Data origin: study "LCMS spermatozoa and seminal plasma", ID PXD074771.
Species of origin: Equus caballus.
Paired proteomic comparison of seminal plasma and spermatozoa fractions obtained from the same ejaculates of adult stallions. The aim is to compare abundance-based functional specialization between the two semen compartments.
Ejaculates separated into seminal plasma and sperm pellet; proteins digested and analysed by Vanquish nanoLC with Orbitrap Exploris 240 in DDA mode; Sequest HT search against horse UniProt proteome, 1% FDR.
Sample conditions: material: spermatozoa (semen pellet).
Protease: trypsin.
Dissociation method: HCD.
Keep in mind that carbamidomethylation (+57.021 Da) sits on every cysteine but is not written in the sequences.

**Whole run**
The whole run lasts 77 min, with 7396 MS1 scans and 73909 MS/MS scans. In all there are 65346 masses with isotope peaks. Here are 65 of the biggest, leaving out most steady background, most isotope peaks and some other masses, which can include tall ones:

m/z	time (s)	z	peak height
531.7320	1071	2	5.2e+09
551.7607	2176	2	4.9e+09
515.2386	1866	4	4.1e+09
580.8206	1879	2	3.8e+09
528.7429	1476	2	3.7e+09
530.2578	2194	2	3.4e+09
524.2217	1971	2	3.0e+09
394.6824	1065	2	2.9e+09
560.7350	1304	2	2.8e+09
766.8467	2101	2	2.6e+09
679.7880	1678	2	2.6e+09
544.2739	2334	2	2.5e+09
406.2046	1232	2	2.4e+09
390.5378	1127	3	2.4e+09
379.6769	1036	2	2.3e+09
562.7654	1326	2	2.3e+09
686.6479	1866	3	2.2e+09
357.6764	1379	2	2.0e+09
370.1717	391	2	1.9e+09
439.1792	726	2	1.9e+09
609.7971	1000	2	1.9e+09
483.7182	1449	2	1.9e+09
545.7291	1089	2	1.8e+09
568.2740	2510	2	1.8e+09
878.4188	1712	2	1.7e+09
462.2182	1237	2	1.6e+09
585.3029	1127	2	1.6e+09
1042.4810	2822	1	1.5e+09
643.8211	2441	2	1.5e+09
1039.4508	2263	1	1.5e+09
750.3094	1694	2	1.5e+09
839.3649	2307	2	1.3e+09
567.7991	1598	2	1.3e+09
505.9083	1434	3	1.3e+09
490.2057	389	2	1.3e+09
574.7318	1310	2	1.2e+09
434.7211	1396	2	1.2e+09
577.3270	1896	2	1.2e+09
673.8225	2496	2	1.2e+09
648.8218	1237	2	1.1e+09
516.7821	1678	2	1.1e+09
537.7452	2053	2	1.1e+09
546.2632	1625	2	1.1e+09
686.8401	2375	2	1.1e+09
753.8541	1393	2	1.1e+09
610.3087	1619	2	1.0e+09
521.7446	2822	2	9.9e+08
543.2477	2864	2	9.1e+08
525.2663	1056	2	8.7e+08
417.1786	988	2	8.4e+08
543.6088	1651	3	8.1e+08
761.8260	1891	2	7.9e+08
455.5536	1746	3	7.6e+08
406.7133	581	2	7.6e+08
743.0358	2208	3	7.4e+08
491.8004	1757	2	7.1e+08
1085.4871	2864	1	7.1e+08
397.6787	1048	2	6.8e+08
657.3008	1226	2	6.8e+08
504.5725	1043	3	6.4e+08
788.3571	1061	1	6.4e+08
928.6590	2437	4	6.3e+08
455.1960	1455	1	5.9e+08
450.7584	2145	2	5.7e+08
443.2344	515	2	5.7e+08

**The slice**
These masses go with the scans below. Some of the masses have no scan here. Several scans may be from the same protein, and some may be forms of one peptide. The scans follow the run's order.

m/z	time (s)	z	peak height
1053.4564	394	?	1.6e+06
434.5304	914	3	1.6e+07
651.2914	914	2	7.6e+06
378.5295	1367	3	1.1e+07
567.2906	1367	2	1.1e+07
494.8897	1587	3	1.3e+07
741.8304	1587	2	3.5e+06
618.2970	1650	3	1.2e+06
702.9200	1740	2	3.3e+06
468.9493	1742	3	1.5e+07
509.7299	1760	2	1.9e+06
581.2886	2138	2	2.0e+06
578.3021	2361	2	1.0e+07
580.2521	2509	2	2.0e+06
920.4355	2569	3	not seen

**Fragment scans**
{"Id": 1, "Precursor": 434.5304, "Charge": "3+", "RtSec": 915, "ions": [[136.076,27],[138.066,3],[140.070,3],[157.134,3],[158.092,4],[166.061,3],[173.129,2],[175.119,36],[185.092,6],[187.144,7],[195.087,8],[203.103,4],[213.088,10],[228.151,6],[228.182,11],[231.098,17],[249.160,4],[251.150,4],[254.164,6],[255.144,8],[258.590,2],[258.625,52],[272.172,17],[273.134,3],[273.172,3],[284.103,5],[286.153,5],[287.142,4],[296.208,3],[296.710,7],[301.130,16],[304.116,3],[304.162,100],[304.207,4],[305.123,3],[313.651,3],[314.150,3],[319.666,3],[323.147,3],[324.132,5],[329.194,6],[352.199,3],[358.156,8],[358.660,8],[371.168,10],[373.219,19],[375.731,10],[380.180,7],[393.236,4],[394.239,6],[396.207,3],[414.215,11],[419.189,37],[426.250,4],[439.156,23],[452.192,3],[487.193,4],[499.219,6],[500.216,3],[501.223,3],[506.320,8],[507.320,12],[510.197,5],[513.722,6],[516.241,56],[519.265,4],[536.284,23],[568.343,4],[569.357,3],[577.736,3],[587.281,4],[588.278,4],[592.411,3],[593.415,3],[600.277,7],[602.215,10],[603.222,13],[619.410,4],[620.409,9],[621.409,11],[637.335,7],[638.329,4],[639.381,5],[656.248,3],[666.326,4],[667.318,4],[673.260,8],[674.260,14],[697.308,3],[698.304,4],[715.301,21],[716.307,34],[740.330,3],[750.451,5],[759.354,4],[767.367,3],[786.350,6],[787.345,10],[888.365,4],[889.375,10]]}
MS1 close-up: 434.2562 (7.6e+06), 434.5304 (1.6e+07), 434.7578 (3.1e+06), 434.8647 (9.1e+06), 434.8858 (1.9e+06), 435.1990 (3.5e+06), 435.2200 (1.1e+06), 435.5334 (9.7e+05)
Ions assigned: [(175.119, "y1 +R"), (304.162, "y2 +E"), (419.189, "y3 +D"), (516.241, "y4 +P"), (258.625, "y4++"), (587.281, "y5 +A"), (888.365, "y8 +GED"), (414.215, "b3 +IYH"), (600.277, "b5 +GE"), (715.301, "b6 +D"), (358.156, "b6++"), (158.092, "y1-NH3"), (286.153, "y2-H2O"), (499.219, "y4-NH3"), (396.207, "b3-H2O"), (249.160, "a2"), (185.092, "PD-CO internal"), (195.087, "HG internal"), (213.088, "PD internal"), (273.134, "YH-CO internal"), (301.130, "YH internal"), (324.132, "HGE internal"), (439.156, "HGED internal"), (487.193, "YHGE internal"), (136.076, "Y immonium")]
Sequence: IYHGEDAPDER, confident
From: tryptase (LOC100067932, F6UD89)

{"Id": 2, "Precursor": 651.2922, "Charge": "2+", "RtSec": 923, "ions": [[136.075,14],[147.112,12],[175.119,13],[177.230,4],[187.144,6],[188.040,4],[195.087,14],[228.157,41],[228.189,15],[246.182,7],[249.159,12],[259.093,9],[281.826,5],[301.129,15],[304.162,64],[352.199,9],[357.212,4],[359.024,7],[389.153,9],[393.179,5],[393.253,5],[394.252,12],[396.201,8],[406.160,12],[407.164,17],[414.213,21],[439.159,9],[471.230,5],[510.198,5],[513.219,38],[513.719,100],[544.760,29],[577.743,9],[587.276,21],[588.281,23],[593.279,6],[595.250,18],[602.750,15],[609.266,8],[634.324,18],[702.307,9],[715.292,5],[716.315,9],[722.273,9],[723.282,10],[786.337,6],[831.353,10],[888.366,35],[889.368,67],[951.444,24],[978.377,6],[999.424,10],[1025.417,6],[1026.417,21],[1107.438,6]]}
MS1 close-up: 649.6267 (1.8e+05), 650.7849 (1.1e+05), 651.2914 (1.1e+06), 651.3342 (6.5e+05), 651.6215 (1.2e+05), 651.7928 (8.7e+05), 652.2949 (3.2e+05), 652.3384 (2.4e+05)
The same neutral mass as scan 1, at another charge and at about the same time. Recurring here: scan 1's b3, b6, y1, y2, y5 and y8.
Ions assigned: [(175.119, "y1 +R"), (304.162, "y2 +E"), (587.276, "y5 +APD"), (702.307, "y6 +D"), (831.353, "y7 +E"), (888.366, "y8 +G"), (1025.417, "y9 +H"), (513.219, "y9++"), (414.213, "b3 +IYH"), (471.230, "b4 +G"), (715.292, "b6 +ED"), (786.337, "b7 +A"), (396.201, "b3-H2O"), (249.159, "a2"), (439.159, "HGED internal"), (136.075, "Y immonium")]
Sequence: IYHGEDAPDER, confident
From: tryptase (LOC100067932, F6UD89)

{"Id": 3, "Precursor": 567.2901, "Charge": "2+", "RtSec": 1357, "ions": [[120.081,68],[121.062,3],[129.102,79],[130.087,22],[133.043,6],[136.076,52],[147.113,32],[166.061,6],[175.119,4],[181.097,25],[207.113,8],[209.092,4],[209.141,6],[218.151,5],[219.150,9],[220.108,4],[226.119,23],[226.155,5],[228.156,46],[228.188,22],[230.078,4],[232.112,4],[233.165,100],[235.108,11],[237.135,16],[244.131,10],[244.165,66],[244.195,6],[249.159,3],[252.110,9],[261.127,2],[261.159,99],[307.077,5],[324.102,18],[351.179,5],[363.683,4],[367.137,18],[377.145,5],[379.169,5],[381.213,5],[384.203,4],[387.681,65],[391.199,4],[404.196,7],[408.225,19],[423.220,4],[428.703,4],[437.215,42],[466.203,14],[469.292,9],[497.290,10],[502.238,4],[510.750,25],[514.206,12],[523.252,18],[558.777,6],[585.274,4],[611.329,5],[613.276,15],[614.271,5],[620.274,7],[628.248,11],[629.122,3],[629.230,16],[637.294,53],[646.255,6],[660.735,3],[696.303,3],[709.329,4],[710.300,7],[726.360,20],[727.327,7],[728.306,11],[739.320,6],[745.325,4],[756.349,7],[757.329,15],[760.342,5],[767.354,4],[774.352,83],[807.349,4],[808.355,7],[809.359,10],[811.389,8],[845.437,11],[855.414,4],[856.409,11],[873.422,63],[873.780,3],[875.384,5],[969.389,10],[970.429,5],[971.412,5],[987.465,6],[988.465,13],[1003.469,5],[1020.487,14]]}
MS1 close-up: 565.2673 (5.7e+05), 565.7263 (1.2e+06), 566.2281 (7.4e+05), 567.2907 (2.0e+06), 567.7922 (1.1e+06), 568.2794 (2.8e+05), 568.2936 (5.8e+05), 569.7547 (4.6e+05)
Ions assigned: [(147.113, "y1 +K"), (408.225, "y3 +FN"), (523.252, "y4 +D"), (637.294, "y5 +N"), (774.352, "y6 +H"), (387.681, "y6++"), (1020.487, "y8 +FV"), (510.750, "y8++"), (261.159, "b2 +LF"), (497.290, "b4 +VH"), (611.329, "b5 +N"), (726.360, "b6 +D"), (363.683, "b6++"), (873.422, "b7 +F"), (437.215, "b7++"), (987.465, "b8 +N"), (129.102, "y1-H2O"), (130.087, "y1-NH3"), (244.131, "y2-NH3"), (391.199, "y3-NH3"), (620.274, "y5-NH3"), (756.349, "y6-H2O"), (757.329, "y6-NH3"), (379.169, "y6-NH3++"), (1003.469, "y8-NH3"), (502.238, "y8-NH3++"), (709.329, "b6-NH3"), (855.414, "b7-H2O"), (856.409, "b7-NH3"), (428.703, "b7-NH3++"), (970.429, "b8-NH3"), (233.165, "a2"), (469.292, "a4"), (558.777, "parent-NH3++"), (209.141, "VH-CO internal"), (230.078, "ND internal"), (237.135, "VH internal"), (252.110, "HN internal"), (351.179, "VHN internal"), (367.137, "HND internal"), (377.145, "NDF internal"), (384.203, "FVH internal"), (466.203, "VHND internal"), (514.206, "HNDF internal"), (120.081, "F immonium")]
Sequence: LFVHNDFNK, confident
From: tryptase (LOC100067932, F6UD89)

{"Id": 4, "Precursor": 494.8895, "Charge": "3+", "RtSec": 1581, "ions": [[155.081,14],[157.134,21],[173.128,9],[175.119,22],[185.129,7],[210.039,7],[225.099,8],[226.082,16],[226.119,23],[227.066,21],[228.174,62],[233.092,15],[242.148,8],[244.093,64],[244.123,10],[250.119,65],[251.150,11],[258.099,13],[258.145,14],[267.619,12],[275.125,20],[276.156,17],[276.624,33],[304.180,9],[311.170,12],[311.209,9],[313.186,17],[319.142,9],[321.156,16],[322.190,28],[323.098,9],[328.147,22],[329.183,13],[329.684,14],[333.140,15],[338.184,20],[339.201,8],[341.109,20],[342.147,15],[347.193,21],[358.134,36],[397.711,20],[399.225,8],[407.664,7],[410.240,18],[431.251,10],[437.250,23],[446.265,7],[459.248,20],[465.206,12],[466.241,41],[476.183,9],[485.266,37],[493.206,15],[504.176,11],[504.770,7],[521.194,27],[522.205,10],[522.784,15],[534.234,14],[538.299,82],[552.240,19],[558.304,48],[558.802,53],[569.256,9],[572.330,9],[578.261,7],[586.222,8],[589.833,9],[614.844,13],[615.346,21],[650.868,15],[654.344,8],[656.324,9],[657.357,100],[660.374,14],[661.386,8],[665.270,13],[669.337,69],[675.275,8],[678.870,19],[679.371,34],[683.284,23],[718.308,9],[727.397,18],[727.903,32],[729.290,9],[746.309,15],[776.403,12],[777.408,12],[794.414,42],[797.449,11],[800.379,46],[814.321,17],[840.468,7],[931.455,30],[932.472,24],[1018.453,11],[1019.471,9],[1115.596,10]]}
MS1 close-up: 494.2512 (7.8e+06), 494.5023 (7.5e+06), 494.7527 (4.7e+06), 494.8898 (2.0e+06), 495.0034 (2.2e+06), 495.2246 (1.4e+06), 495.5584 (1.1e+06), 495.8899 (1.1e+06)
Ions assigned: [(175.119, "y1 +R"), (338.184, "y2 +Y"), (437.250, "y3 +V"), (538.299, "y4 +T"), (669.337, "y5 +M"), (800.379, "y6 +M"), (1018.453, "y8 +SM"), (578.261, "y9++ +H"), (328.147, "b3 +PTE"), (465.206, "b4 +H"), (552.240, "b5 +S"), (276.624, "b5++"), (683.284, "b6 +M"), (342.147, "b6++"), (814.321, "b7 +M"), (407.664, "b7++"), (321.156, "y2-NH3"), (569.256, "y9-H2O++"), (534.234, "b5-H2O"), (267.619, "b5-H2O++"), (665.270, "b6-H2O"), (333.140, "b6-H2O++")]
Sequence: PTEHSMMMTVYR, confident
From: tryptase (LOC100067932, F6UD89)

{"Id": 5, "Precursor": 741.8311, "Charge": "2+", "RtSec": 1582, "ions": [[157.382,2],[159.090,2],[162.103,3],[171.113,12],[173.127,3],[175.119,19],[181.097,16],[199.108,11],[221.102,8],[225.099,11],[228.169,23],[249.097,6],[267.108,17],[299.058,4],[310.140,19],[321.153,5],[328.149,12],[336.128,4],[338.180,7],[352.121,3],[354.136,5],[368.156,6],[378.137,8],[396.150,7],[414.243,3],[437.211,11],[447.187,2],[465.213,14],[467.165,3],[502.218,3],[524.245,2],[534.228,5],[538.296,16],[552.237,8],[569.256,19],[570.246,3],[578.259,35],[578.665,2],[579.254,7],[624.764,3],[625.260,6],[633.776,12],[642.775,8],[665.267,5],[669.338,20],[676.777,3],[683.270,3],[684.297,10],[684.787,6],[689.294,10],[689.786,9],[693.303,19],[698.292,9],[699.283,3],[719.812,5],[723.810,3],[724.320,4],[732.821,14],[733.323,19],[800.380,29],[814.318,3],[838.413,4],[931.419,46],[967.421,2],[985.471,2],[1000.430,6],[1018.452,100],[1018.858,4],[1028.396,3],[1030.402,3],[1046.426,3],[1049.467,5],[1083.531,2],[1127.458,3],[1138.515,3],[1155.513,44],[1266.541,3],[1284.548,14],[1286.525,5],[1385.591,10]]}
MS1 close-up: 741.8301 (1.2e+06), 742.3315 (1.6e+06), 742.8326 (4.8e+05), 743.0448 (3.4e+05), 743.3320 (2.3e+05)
The same neutral mass as scan 4, at another charge and at about the same time. Shared peaks include that scan's b7, y1, y2, y4, y5, y6, y8 and y9++.
Ions assigned: [(175.119, "y1 +R"), (338.180, "y2 +Y"), (538.296, "y4 +TV"), (669.338, "y5 +M"), (800.380, "y6 +M"), (931.419, "y7 +M"), (1018.452, "y8 +S"), (1155.513, "y9 +H"), (578.259, "y9++"), (1284.548, "y10 +E"), (642.775, "y10++"), (1385.591, "y11 +T"), (693.303, "y11++"), (199.108, "b2 +PT"), (328.149, "b3 +E"), (465.213, "b4 +H"), (552.237, "b5 +S"), (683.270, "b6 +M"), (814.318, "b7 +M"), (1046.426, "b9 +MT"), (321.153, "y2-NH3"), (1000.430, "y8-H2O"), (569.256, "y9-H2O++"), (1266.541, "y10-H2O"), (633.776, "y10-H2O++"), (684.297, "y11-H2O++"), (684.787, "y11-NH3++"), (181.097, "b2-H2O"), (310.140, "b3-H2O"), (534.228, "b5-H2O"), (665.267, "b6-H2O"), (1028.396, "b9-H2O"), (1127.458, "b10-H2O"), (171.113, "a2"), (437.211, "a4"), (524.245, "a5"), (732.821, "parent-H2O++"), (733.323, "parent-NH3++"), (225.099, "HS internal"), (249.097, "EH-H2O internal"), (267.108, "EH internal"), (368.156, "TEH internal")]
Sequence: PTEHSMMMTVYR, confident
From: tryptase (LOC100067932, F6UD89)

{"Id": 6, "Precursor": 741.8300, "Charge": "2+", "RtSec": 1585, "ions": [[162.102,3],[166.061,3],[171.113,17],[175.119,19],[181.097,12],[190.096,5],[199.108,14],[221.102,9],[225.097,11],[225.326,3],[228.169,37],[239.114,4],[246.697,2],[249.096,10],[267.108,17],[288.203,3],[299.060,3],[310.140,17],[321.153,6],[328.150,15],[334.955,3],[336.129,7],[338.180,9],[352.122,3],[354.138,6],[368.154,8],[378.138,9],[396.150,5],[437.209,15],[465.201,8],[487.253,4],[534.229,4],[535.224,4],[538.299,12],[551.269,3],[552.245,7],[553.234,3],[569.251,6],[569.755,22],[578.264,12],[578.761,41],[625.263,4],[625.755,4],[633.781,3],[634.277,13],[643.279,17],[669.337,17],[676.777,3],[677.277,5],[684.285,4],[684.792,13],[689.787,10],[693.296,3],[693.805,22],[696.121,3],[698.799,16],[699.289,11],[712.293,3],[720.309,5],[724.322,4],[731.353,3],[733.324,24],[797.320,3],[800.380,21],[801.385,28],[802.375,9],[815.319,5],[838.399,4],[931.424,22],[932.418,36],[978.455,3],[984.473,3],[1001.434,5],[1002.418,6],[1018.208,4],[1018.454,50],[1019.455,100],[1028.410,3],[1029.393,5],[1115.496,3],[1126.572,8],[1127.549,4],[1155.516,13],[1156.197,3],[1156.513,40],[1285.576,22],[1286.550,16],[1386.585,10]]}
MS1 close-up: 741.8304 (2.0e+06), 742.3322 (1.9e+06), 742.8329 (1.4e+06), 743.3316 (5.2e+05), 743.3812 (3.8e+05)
Same neutral mass as scan 4, at another charge and at about the same time. The peaks in common include that scan's b5, y1, y2, y4, y5, y6, y8 and y9++.
Ions assigned: [(175.119, "y1 +R"), (338.180, "y2 +Y"), (538.299, "y4 +TV"), (669.337, "y5 +M"), (800.380, "y6 +M"), (931.424, "y7 +M"), (1018.454, "y8 +S"), (1155.516, "y9 +H"), (578.264, "y9++"), (693.296, "y11++ +TE"), (199.108, "b2 +PT"), (328.150, "b3 +E"), (465.201, "b4 +H"), (552.245, "b5 +S"), (321.153, "y2-NH3"), (1001.434, "y8-NH3"), (569.251, "y9-H2O++"), (569.755, "y9-NH3++"), (633.781, "y10-H2O++"), (634.277, "y10-NH3++"), (684.285, "y11-H2O++"), (684.792, "y11-NH3++"), (181.097, "b2-H2O"), (310.140, "b3-H2O"), (534.229, "b5-H2O"), (1028.410, "b9-H2O"), (171.113, "a2"), (733.324, "parent-NH3++"), (368.154, "TEH internal")]
Sequence: PTEHSMMMTVYR, confident
From: tryptase (LOC100067932, F6UD89)

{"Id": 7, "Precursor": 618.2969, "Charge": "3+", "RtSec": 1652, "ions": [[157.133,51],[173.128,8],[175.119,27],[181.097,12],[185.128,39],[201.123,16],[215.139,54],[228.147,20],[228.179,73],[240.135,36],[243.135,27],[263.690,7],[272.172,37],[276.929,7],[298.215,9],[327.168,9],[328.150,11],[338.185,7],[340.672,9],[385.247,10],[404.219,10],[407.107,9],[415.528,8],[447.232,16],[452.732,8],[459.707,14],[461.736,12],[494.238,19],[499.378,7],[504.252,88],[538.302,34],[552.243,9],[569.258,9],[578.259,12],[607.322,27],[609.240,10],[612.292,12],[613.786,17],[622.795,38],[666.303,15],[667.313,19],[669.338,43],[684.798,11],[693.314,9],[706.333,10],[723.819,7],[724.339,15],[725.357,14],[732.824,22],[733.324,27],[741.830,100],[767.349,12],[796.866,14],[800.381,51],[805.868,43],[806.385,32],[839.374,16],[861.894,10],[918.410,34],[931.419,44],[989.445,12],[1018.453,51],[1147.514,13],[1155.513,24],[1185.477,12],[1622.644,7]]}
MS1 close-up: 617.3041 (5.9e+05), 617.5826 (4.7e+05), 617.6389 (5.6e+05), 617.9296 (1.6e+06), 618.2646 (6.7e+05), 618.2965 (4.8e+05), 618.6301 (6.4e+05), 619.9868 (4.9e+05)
Compared with scan 5, the neutral mass is about 370.22 Da heavier. Recurring here: scan 5's y2, y4, y5, y6, y7, y8, y9 and y9++.
Ions assigned: [(175.119, "y1 +R"), (338.185, "y2 +Y"), (538.302, "y4 +TV"), (669.338, "y5 +M"), (800.381, "y6 +M"), (931.419, "y7 +M"), (1018.453, "y8 +S"), (1155.513, "y9 +H"), (578.259, "y9++"), (741.830, "y12++ +PTE"), (243.135, "b2 +LE"), (461.736, "b8++"), (569.258, "y9-H2O++"), (684.798, "y11-NH3++"), (732.824, "y12-H2O++"), (733.324, "y12-NH3++"), (796.866, "y13-H2O++"), (861.894, "y14-NH3++"), (452.732, "b8-H2O++"), (215.139, "a2"), (612.292, "parent-H2O+++"), (173.128, "TV-CO internal"), (201.123, "TV internal"), (328.150, "PTE internal"), (552.243, "PTEHS internal")]
Sequence: LEKPTEHSMMMTVYR, confident
From: tryptase (LOC100067932, F6UD89)
Likely interfering peptide: AGDHIICMDDGYGGTNR (3+, m/z 617.93): y4 447.232, b5 494.238, y5 504.252, b6 607.322, y6 667.313, y7 724.339, b7 767.349

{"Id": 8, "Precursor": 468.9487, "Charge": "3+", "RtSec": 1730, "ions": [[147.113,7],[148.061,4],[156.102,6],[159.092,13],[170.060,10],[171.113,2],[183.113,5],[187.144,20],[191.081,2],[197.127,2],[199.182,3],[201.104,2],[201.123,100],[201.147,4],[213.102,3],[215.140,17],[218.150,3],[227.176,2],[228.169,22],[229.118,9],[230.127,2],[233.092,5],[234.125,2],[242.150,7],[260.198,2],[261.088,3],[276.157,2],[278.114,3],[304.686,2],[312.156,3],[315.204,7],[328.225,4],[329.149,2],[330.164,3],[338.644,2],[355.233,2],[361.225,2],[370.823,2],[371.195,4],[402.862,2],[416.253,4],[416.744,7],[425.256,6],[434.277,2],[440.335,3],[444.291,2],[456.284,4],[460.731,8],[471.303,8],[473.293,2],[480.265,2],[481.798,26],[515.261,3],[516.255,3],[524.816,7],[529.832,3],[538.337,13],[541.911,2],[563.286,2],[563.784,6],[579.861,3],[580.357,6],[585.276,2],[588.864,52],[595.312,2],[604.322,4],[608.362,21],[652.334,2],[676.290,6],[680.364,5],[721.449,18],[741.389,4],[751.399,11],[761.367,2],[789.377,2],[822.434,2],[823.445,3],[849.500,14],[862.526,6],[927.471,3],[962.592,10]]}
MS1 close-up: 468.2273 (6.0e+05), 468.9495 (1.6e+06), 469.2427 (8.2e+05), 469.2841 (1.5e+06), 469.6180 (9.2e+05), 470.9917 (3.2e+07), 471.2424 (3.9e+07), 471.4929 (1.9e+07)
Ions assigned: [(147.113, "y1 +K"), (218.150, "y2 +A"), (315.204, "y3 +P"), (471.303, "y4 +R"), (608.362, "y5 +H"), (304.686, "y5++"), (721.449, "y6 +L"), (361.225, "y6++"), (849.500, "y7 +Q"), (425.256, "y7++"), (962.592, "y8 +L"), (481.798, "y8++"), (538.337, "y9++ +L"), (588.864, "y10++ +T"), (229.118, "b2 +DI"), (330.164, "b3 +T"), (416.744, "y7-NH3++"), (529.832, "y9-NH3++"), (579.861, "y10-H2O++"), (580.357, "y10-NH3++"), (312.156, "b3-H2O"), (201.123, "a2"), (187.144, "IT-CO internal"), (197.127, "IT-H2O internal"), (199.182, "LL-CO internal"), (215.140, "IT internal"), (227.176, "LL internal"), (242.150, "LQ internal"), (328.225, "ITL internal"), (355.233, "LLQ internal"), (456.284, "TLLQ internal")]
Sequence: DITLLQLHRPAK, confident
From: tryptase (LOC100067932, F6UD89)

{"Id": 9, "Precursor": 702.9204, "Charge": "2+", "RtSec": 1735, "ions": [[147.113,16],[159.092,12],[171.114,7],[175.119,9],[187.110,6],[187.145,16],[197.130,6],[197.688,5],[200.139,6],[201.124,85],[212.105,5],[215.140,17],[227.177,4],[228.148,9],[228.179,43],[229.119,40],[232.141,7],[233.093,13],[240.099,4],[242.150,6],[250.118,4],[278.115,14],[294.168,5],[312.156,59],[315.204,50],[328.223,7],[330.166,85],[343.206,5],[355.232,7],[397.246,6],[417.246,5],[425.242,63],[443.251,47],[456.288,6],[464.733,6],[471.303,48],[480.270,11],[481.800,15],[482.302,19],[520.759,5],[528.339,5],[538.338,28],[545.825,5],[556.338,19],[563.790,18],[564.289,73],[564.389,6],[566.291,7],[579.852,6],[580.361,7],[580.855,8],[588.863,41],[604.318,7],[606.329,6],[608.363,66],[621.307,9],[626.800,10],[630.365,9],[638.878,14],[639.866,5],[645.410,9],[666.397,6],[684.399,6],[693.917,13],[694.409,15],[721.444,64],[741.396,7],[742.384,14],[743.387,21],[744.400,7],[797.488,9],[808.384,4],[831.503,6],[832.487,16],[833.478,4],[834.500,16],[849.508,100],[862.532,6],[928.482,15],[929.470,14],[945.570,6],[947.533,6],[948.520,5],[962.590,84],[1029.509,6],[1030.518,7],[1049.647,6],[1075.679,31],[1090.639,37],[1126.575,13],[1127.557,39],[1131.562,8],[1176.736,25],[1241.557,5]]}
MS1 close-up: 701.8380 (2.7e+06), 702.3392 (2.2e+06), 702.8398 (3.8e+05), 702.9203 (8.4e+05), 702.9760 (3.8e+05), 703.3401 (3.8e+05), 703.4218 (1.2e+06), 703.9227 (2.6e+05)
Same neutral mass as scan 8, in a different charge state and at about the same time. Shared peaks include that scan's y4, y5, y6, y7, y8, y8++, y9++ and y10++.
Ions assigned: [(147.113, "y1 +K"), (315.204, "y3 +PA"), (471.303, "y4 +R"), (608.363, "y5 +H"), (721.444, "y6 +L"), (849.508, "y7 +Q"), (962.590, "y8 +L"), (481.800, "y8++"), (1075.679, "y9 +L"), (538.338, "y9++"), (1176.736, "y10 +T"), (588.863, "y10++"), (645.410, "y11++ +I"), (229.119, "b2 +DI"), (330.166, "b3 +T"), (443.251, "b4 +L"), (556.338, "b5 +L"), (684.399, "b6 +Q"), (797.488, "b7 +L"), (1090.639, "b9 +HR"), (545.825, "b9++"), (200.139, "y2-H2O"), (832.487, "y7-NH3"), (945.570, "y8-NH3"), (579.852, "y10-H2O++"), (580.361, "y10-NH3++"), (312.156, "b3-H2O"), (425.242, "b4-H2O"), (201.124, "a2"), (528.339, "a5"), (693.917, "parent-H2O++"), (694.409, "parent-NH3++"), (187.145, "IT-CO internal"), (197.130, "IT-H2O internal"), (215.140, "IT internal"), (227.177, "LL internal"), (242.150, "LQ internal"), (294.168, "HR internal"), (328.223, "ITL internal")]
Sequence: DITLLQLHRPAK, confident
From: tryptase (LOC100067932, F6UD89)

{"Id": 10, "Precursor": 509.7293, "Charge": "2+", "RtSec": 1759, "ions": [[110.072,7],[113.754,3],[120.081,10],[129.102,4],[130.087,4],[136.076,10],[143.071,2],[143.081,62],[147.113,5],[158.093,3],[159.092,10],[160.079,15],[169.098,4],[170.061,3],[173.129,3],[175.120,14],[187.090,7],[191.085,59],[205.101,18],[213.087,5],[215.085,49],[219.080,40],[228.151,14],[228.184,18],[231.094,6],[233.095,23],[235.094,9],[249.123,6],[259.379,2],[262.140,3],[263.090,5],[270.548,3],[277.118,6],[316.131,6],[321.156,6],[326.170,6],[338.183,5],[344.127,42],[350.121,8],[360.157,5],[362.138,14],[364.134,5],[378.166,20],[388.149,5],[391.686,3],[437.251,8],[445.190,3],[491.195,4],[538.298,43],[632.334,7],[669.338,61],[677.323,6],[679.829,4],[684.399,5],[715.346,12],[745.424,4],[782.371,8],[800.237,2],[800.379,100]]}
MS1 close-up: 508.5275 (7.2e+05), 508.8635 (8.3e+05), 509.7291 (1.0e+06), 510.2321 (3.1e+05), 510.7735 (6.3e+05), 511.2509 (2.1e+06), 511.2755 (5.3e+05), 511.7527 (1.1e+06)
Against scan 6, the neutral mass is about 464.20 Da lighter. Recurring here: that scan's y1, y2, y4, y5 and y6.
Ions assigned: [(175.120, "y1 +R"), (338.183, "y2 +Y"), (437.251, "y3 +V"), (538.298, "y4 +T"), (669.338, "y5 +M"), (800.379, "y6 +M"), (219.080, "b2 +SM"), (350.121, "b3 +M"), (158.093, "y1-NH3"), (321.156, "y2-NH3"), (326.170, "y5-H2O++"), (782.371, "y6-H2O"), (391.686, "y6-H2O++"), (191.085, "a2"), (205.101, "MT-CO internal"), (215.085, "MT-H2O internal"), (233.095, "MT internal"), (235.094, "MM-CO internal"), (263.090, "MM internal"), (364.134, "MMT internal"), (136.076, "Y immonium")]
Sequence: SMMMTVYR, confident
From: tryptase (LOC100067932, F6UD89)

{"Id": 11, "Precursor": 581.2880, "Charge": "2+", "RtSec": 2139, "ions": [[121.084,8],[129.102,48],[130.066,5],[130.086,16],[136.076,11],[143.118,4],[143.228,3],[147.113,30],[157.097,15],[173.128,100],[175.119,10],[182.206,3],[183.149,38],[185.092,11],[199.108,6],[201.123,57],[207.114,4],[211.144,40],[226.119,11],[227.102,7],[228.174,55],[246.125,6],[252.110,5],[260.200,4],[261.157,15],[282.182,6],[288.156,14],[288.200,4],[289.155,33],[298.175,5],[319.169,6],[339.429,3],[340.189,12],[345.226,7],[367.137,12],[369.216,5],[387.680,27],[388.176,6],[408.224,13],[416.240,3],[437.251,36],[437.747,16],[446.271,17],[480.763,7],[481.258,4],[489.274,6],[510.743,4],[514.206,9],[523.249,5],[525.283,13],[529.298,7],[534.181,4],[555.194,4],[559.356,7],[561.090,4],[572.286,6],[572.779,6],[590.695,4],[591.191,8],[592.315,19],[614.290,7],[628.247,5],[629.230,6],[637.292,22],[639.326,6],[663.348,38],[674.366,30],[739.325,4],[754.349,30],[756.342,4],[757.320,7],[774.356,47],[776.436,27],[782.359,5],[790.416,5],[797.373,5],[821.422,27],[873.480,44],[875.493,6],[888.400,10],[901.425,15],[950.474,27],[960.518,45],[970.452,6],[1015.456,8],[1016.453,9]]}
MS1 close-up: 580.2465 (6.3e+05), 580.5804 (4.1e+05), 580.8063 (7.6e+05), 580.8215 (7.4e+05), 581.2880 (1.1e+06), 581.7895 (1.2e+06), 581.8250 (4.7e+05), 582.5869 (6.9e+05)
Against scan 3, this peptide measures about 28.00 Da heavier. Shared peaks include scan 3's y1, y3, y4, y5, y6, y6++ and y8++. Moved by the same mass: scan 3's b2 to 289.155, b4 to 525.283, b5 to 639.326, b6 to 754.349, b7 to 901.425.
Ions assigned: [(147.113, "y1 +K"), (261.157, "y2 +N"), (408.224, "y3 +F"), (523.249, "y4 +D"), (637.292, "y5 +N"), (774.356, "y6 +H"), (387.680, "y6++"), (510.743, "y8++ +FV"), (289.155, "b2 +(fo)-LF"), (525.283, "b4 +VH"), (639.326, "b5 +N"), (754.349, "b6 +D"), (901.425, "b7 +F"), (1015.456, "b8 +N"), (129.102, "y1-H2O"), (130.086, "y1-NH3"), (756.342, "y6-H2O"), (757.320, "y6-NH3"), (572.286, "parent-H2O++"), (572.779, "parent-NH3++"), (367.137, "HND internal"), (514.206, "HNDF internal"), (1016.453, "b8 isotope")]
Sequence: (fo)-LFVHNDFNK, fairly confident
From: tryptase (LOC100067932, F6UD89)

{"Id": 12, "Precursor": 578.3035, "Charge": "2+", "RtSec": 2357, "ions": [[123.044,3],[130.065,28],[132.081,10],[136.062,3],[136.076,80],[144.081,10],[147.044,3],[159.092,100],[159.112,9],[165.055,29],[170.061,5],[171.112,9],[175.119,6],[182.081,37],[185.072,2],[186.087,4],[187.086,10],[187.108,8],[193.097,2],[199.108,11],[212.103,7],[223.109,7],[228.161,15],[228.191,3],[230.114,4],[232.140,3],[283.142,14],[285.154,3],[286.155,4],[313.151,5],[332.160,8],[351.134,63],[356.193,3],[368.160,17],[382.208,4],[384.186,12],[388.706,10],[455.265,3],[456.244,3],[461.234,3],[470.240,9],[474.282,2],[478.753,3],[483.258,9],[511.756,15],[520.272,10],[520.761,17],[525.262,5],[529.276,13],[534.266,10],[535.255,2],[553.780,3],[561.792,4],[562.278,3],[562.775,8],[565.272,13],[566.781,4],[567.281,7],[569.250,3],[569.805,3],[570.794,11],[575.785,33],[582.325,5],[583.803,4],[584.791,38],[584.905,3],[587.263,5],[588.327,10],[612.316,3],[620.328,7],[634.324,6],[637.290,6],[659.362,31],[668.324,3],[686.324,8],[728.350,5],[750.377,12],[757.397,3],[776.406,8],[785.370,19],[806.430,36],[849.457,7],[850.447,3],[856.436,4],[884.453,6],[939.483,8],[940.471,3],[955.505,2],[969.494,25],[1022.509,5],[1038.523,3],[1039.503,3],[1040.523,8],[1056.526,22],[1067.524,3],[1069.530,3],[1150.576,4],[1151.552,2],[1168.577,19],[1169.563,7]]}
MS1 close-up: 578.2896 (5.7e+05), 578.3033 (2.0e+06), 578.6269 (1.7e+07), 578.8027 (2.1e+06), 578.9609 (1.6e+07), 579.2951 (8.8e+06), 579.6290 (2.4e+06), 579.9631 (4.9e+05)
Ions assigned: [(175.119, "y1 +R"), (474.282, "y3 +WI"), (588.327, "y4 +N"), (659.362, "y5 +A"), (806.430, "y6 +F"), (969.494, "y7 +Y"), (1056.526, "y8 +S"), (187.108, "b2 +VS"), (286.155, "y4-NH3++"), (1038.523, "y8-H2O"), (1039.503, "y8-NH3"), (332.160, "b3-H2O"), (159.112, "a2"), (136.076, "Y immonium"), (159.092, "W immonium")]
Sequence: VSYFANWIR, confident
From: tryptase (LOC100067932, F6UD89)

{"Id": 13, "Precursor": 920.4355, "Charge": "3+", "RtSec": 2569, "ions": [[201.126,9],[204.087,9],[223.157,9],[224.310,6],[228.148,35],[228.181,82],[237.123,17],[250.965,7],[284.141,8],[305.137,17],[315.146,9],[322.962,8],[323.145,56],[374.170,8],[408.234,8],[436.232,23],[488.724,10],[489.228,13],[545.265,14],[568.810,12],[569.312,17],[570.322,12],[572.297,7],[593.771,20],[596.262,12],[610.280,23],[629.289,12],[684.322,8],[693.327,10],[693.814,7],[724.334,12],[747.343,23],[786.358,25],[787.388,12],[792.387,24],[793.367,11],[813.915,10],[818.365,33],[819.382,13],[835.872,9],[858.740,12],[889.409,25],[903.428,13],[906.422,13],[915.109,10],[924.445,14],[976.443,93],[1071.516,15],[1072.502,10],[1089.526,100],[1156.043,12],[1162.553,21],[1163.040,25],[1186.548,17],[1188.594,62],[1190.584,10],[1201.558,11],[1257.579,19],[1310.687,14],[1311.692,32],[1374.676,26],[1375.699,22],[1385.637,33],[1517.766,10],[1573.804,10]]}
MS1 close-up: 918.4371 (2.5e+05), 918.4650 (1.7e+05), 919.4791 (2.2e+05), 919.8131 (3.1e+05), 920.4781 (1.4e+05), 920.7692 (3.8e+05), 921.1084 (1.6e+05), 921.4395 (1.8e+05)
Ions assigned: [(610.280, "y4"), (747.343, "y5 +H"), (374.170, "y5++"), (818.365, "y6 +A"), (889.409, "y7 +A"), (976.443, "y8 +S"), (488.724, "y8++"), (1089.526, "y9 +I"), (545.265, "y9++"), (1188.594, "y10 +V"), (1374.676, "y11 +W"), (787.388, "y13++ +AQ"), (1162.553, "y20++"), (858.740, "y22+++ +HI"), (323.145, "b3 +GQH"), (436.232, "b4 +I"), (596.262, "b5 +C"), (924.445, "b9"), (1071.516, "b10 +F"), (1186.548, "b11 +D"), (593.771, "b11++"), (1257.579, "b12 +A"), (629.289, "b12++"), (1385.637, "b13 +Q"), (693.327, "b13++"), (786.358, "b14++ +W"), (1072.502, "y9-NH3"), (305.137, "b3-H2O"), (906.422, "b9-H2O"), (684.322, "b13-H2O++"), (408.234, "a4"), (201.126, "SL internal"), (315.146, "QW internal")]
Sequence: GQHICGASLFDAQWVISAAHCFQR, confident
From: tryptase (LOC100067932, F6UD89)

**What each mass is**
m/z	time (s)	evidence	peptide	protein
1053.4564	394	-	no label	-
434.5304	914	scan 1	IYHGEDAPDER	tryptase (F6UD89)
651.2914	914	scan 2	IYHGEDAPDER	tryptase (F6UD89)
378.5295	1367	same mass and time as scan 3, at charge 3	LFVHNDFNK	tryptase (F6UD89)
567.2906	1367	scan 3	LFVHNDFNK	tryptase (F6UD89)
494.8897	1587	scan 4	PTEHSMMMTVYR	tryptase (F6UD89)
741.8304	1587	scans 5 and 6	PTEHSMMMTVYR	tryptase (F6UD89)
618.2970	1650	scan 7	LEKPTEHSMMMTVYR	tryptase (F6UD89)
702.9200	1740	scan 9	DITLLQLHRPAK	tryptase (F6UD89)
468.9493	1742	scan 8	DITLLQLHRPAK	tryptase (F6UD89)
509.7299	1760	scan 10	SMMMTVYR	tryptase (F6UD89)
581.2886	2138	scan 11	(fo)-LFVHNDFNK	tryptase (F6UD89)
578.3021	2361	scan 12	VSYFANWIR	tryptase (F6UD89)
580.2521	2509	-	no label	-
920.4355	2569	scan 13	GQHICGASLFDAQWVISAAHCFQR	tryptase (F6UD89)

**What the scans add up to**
- Scans 1, 2, 3, 4, 5, 6, 7, 8, 9, 10, 11, 12 and 13: 8 peptides of tryptase (LOC100067932, F6UD89). These scans cover residues 52-62, 73-96, 112-135, 142-153 and 280-288 of its 345 residues.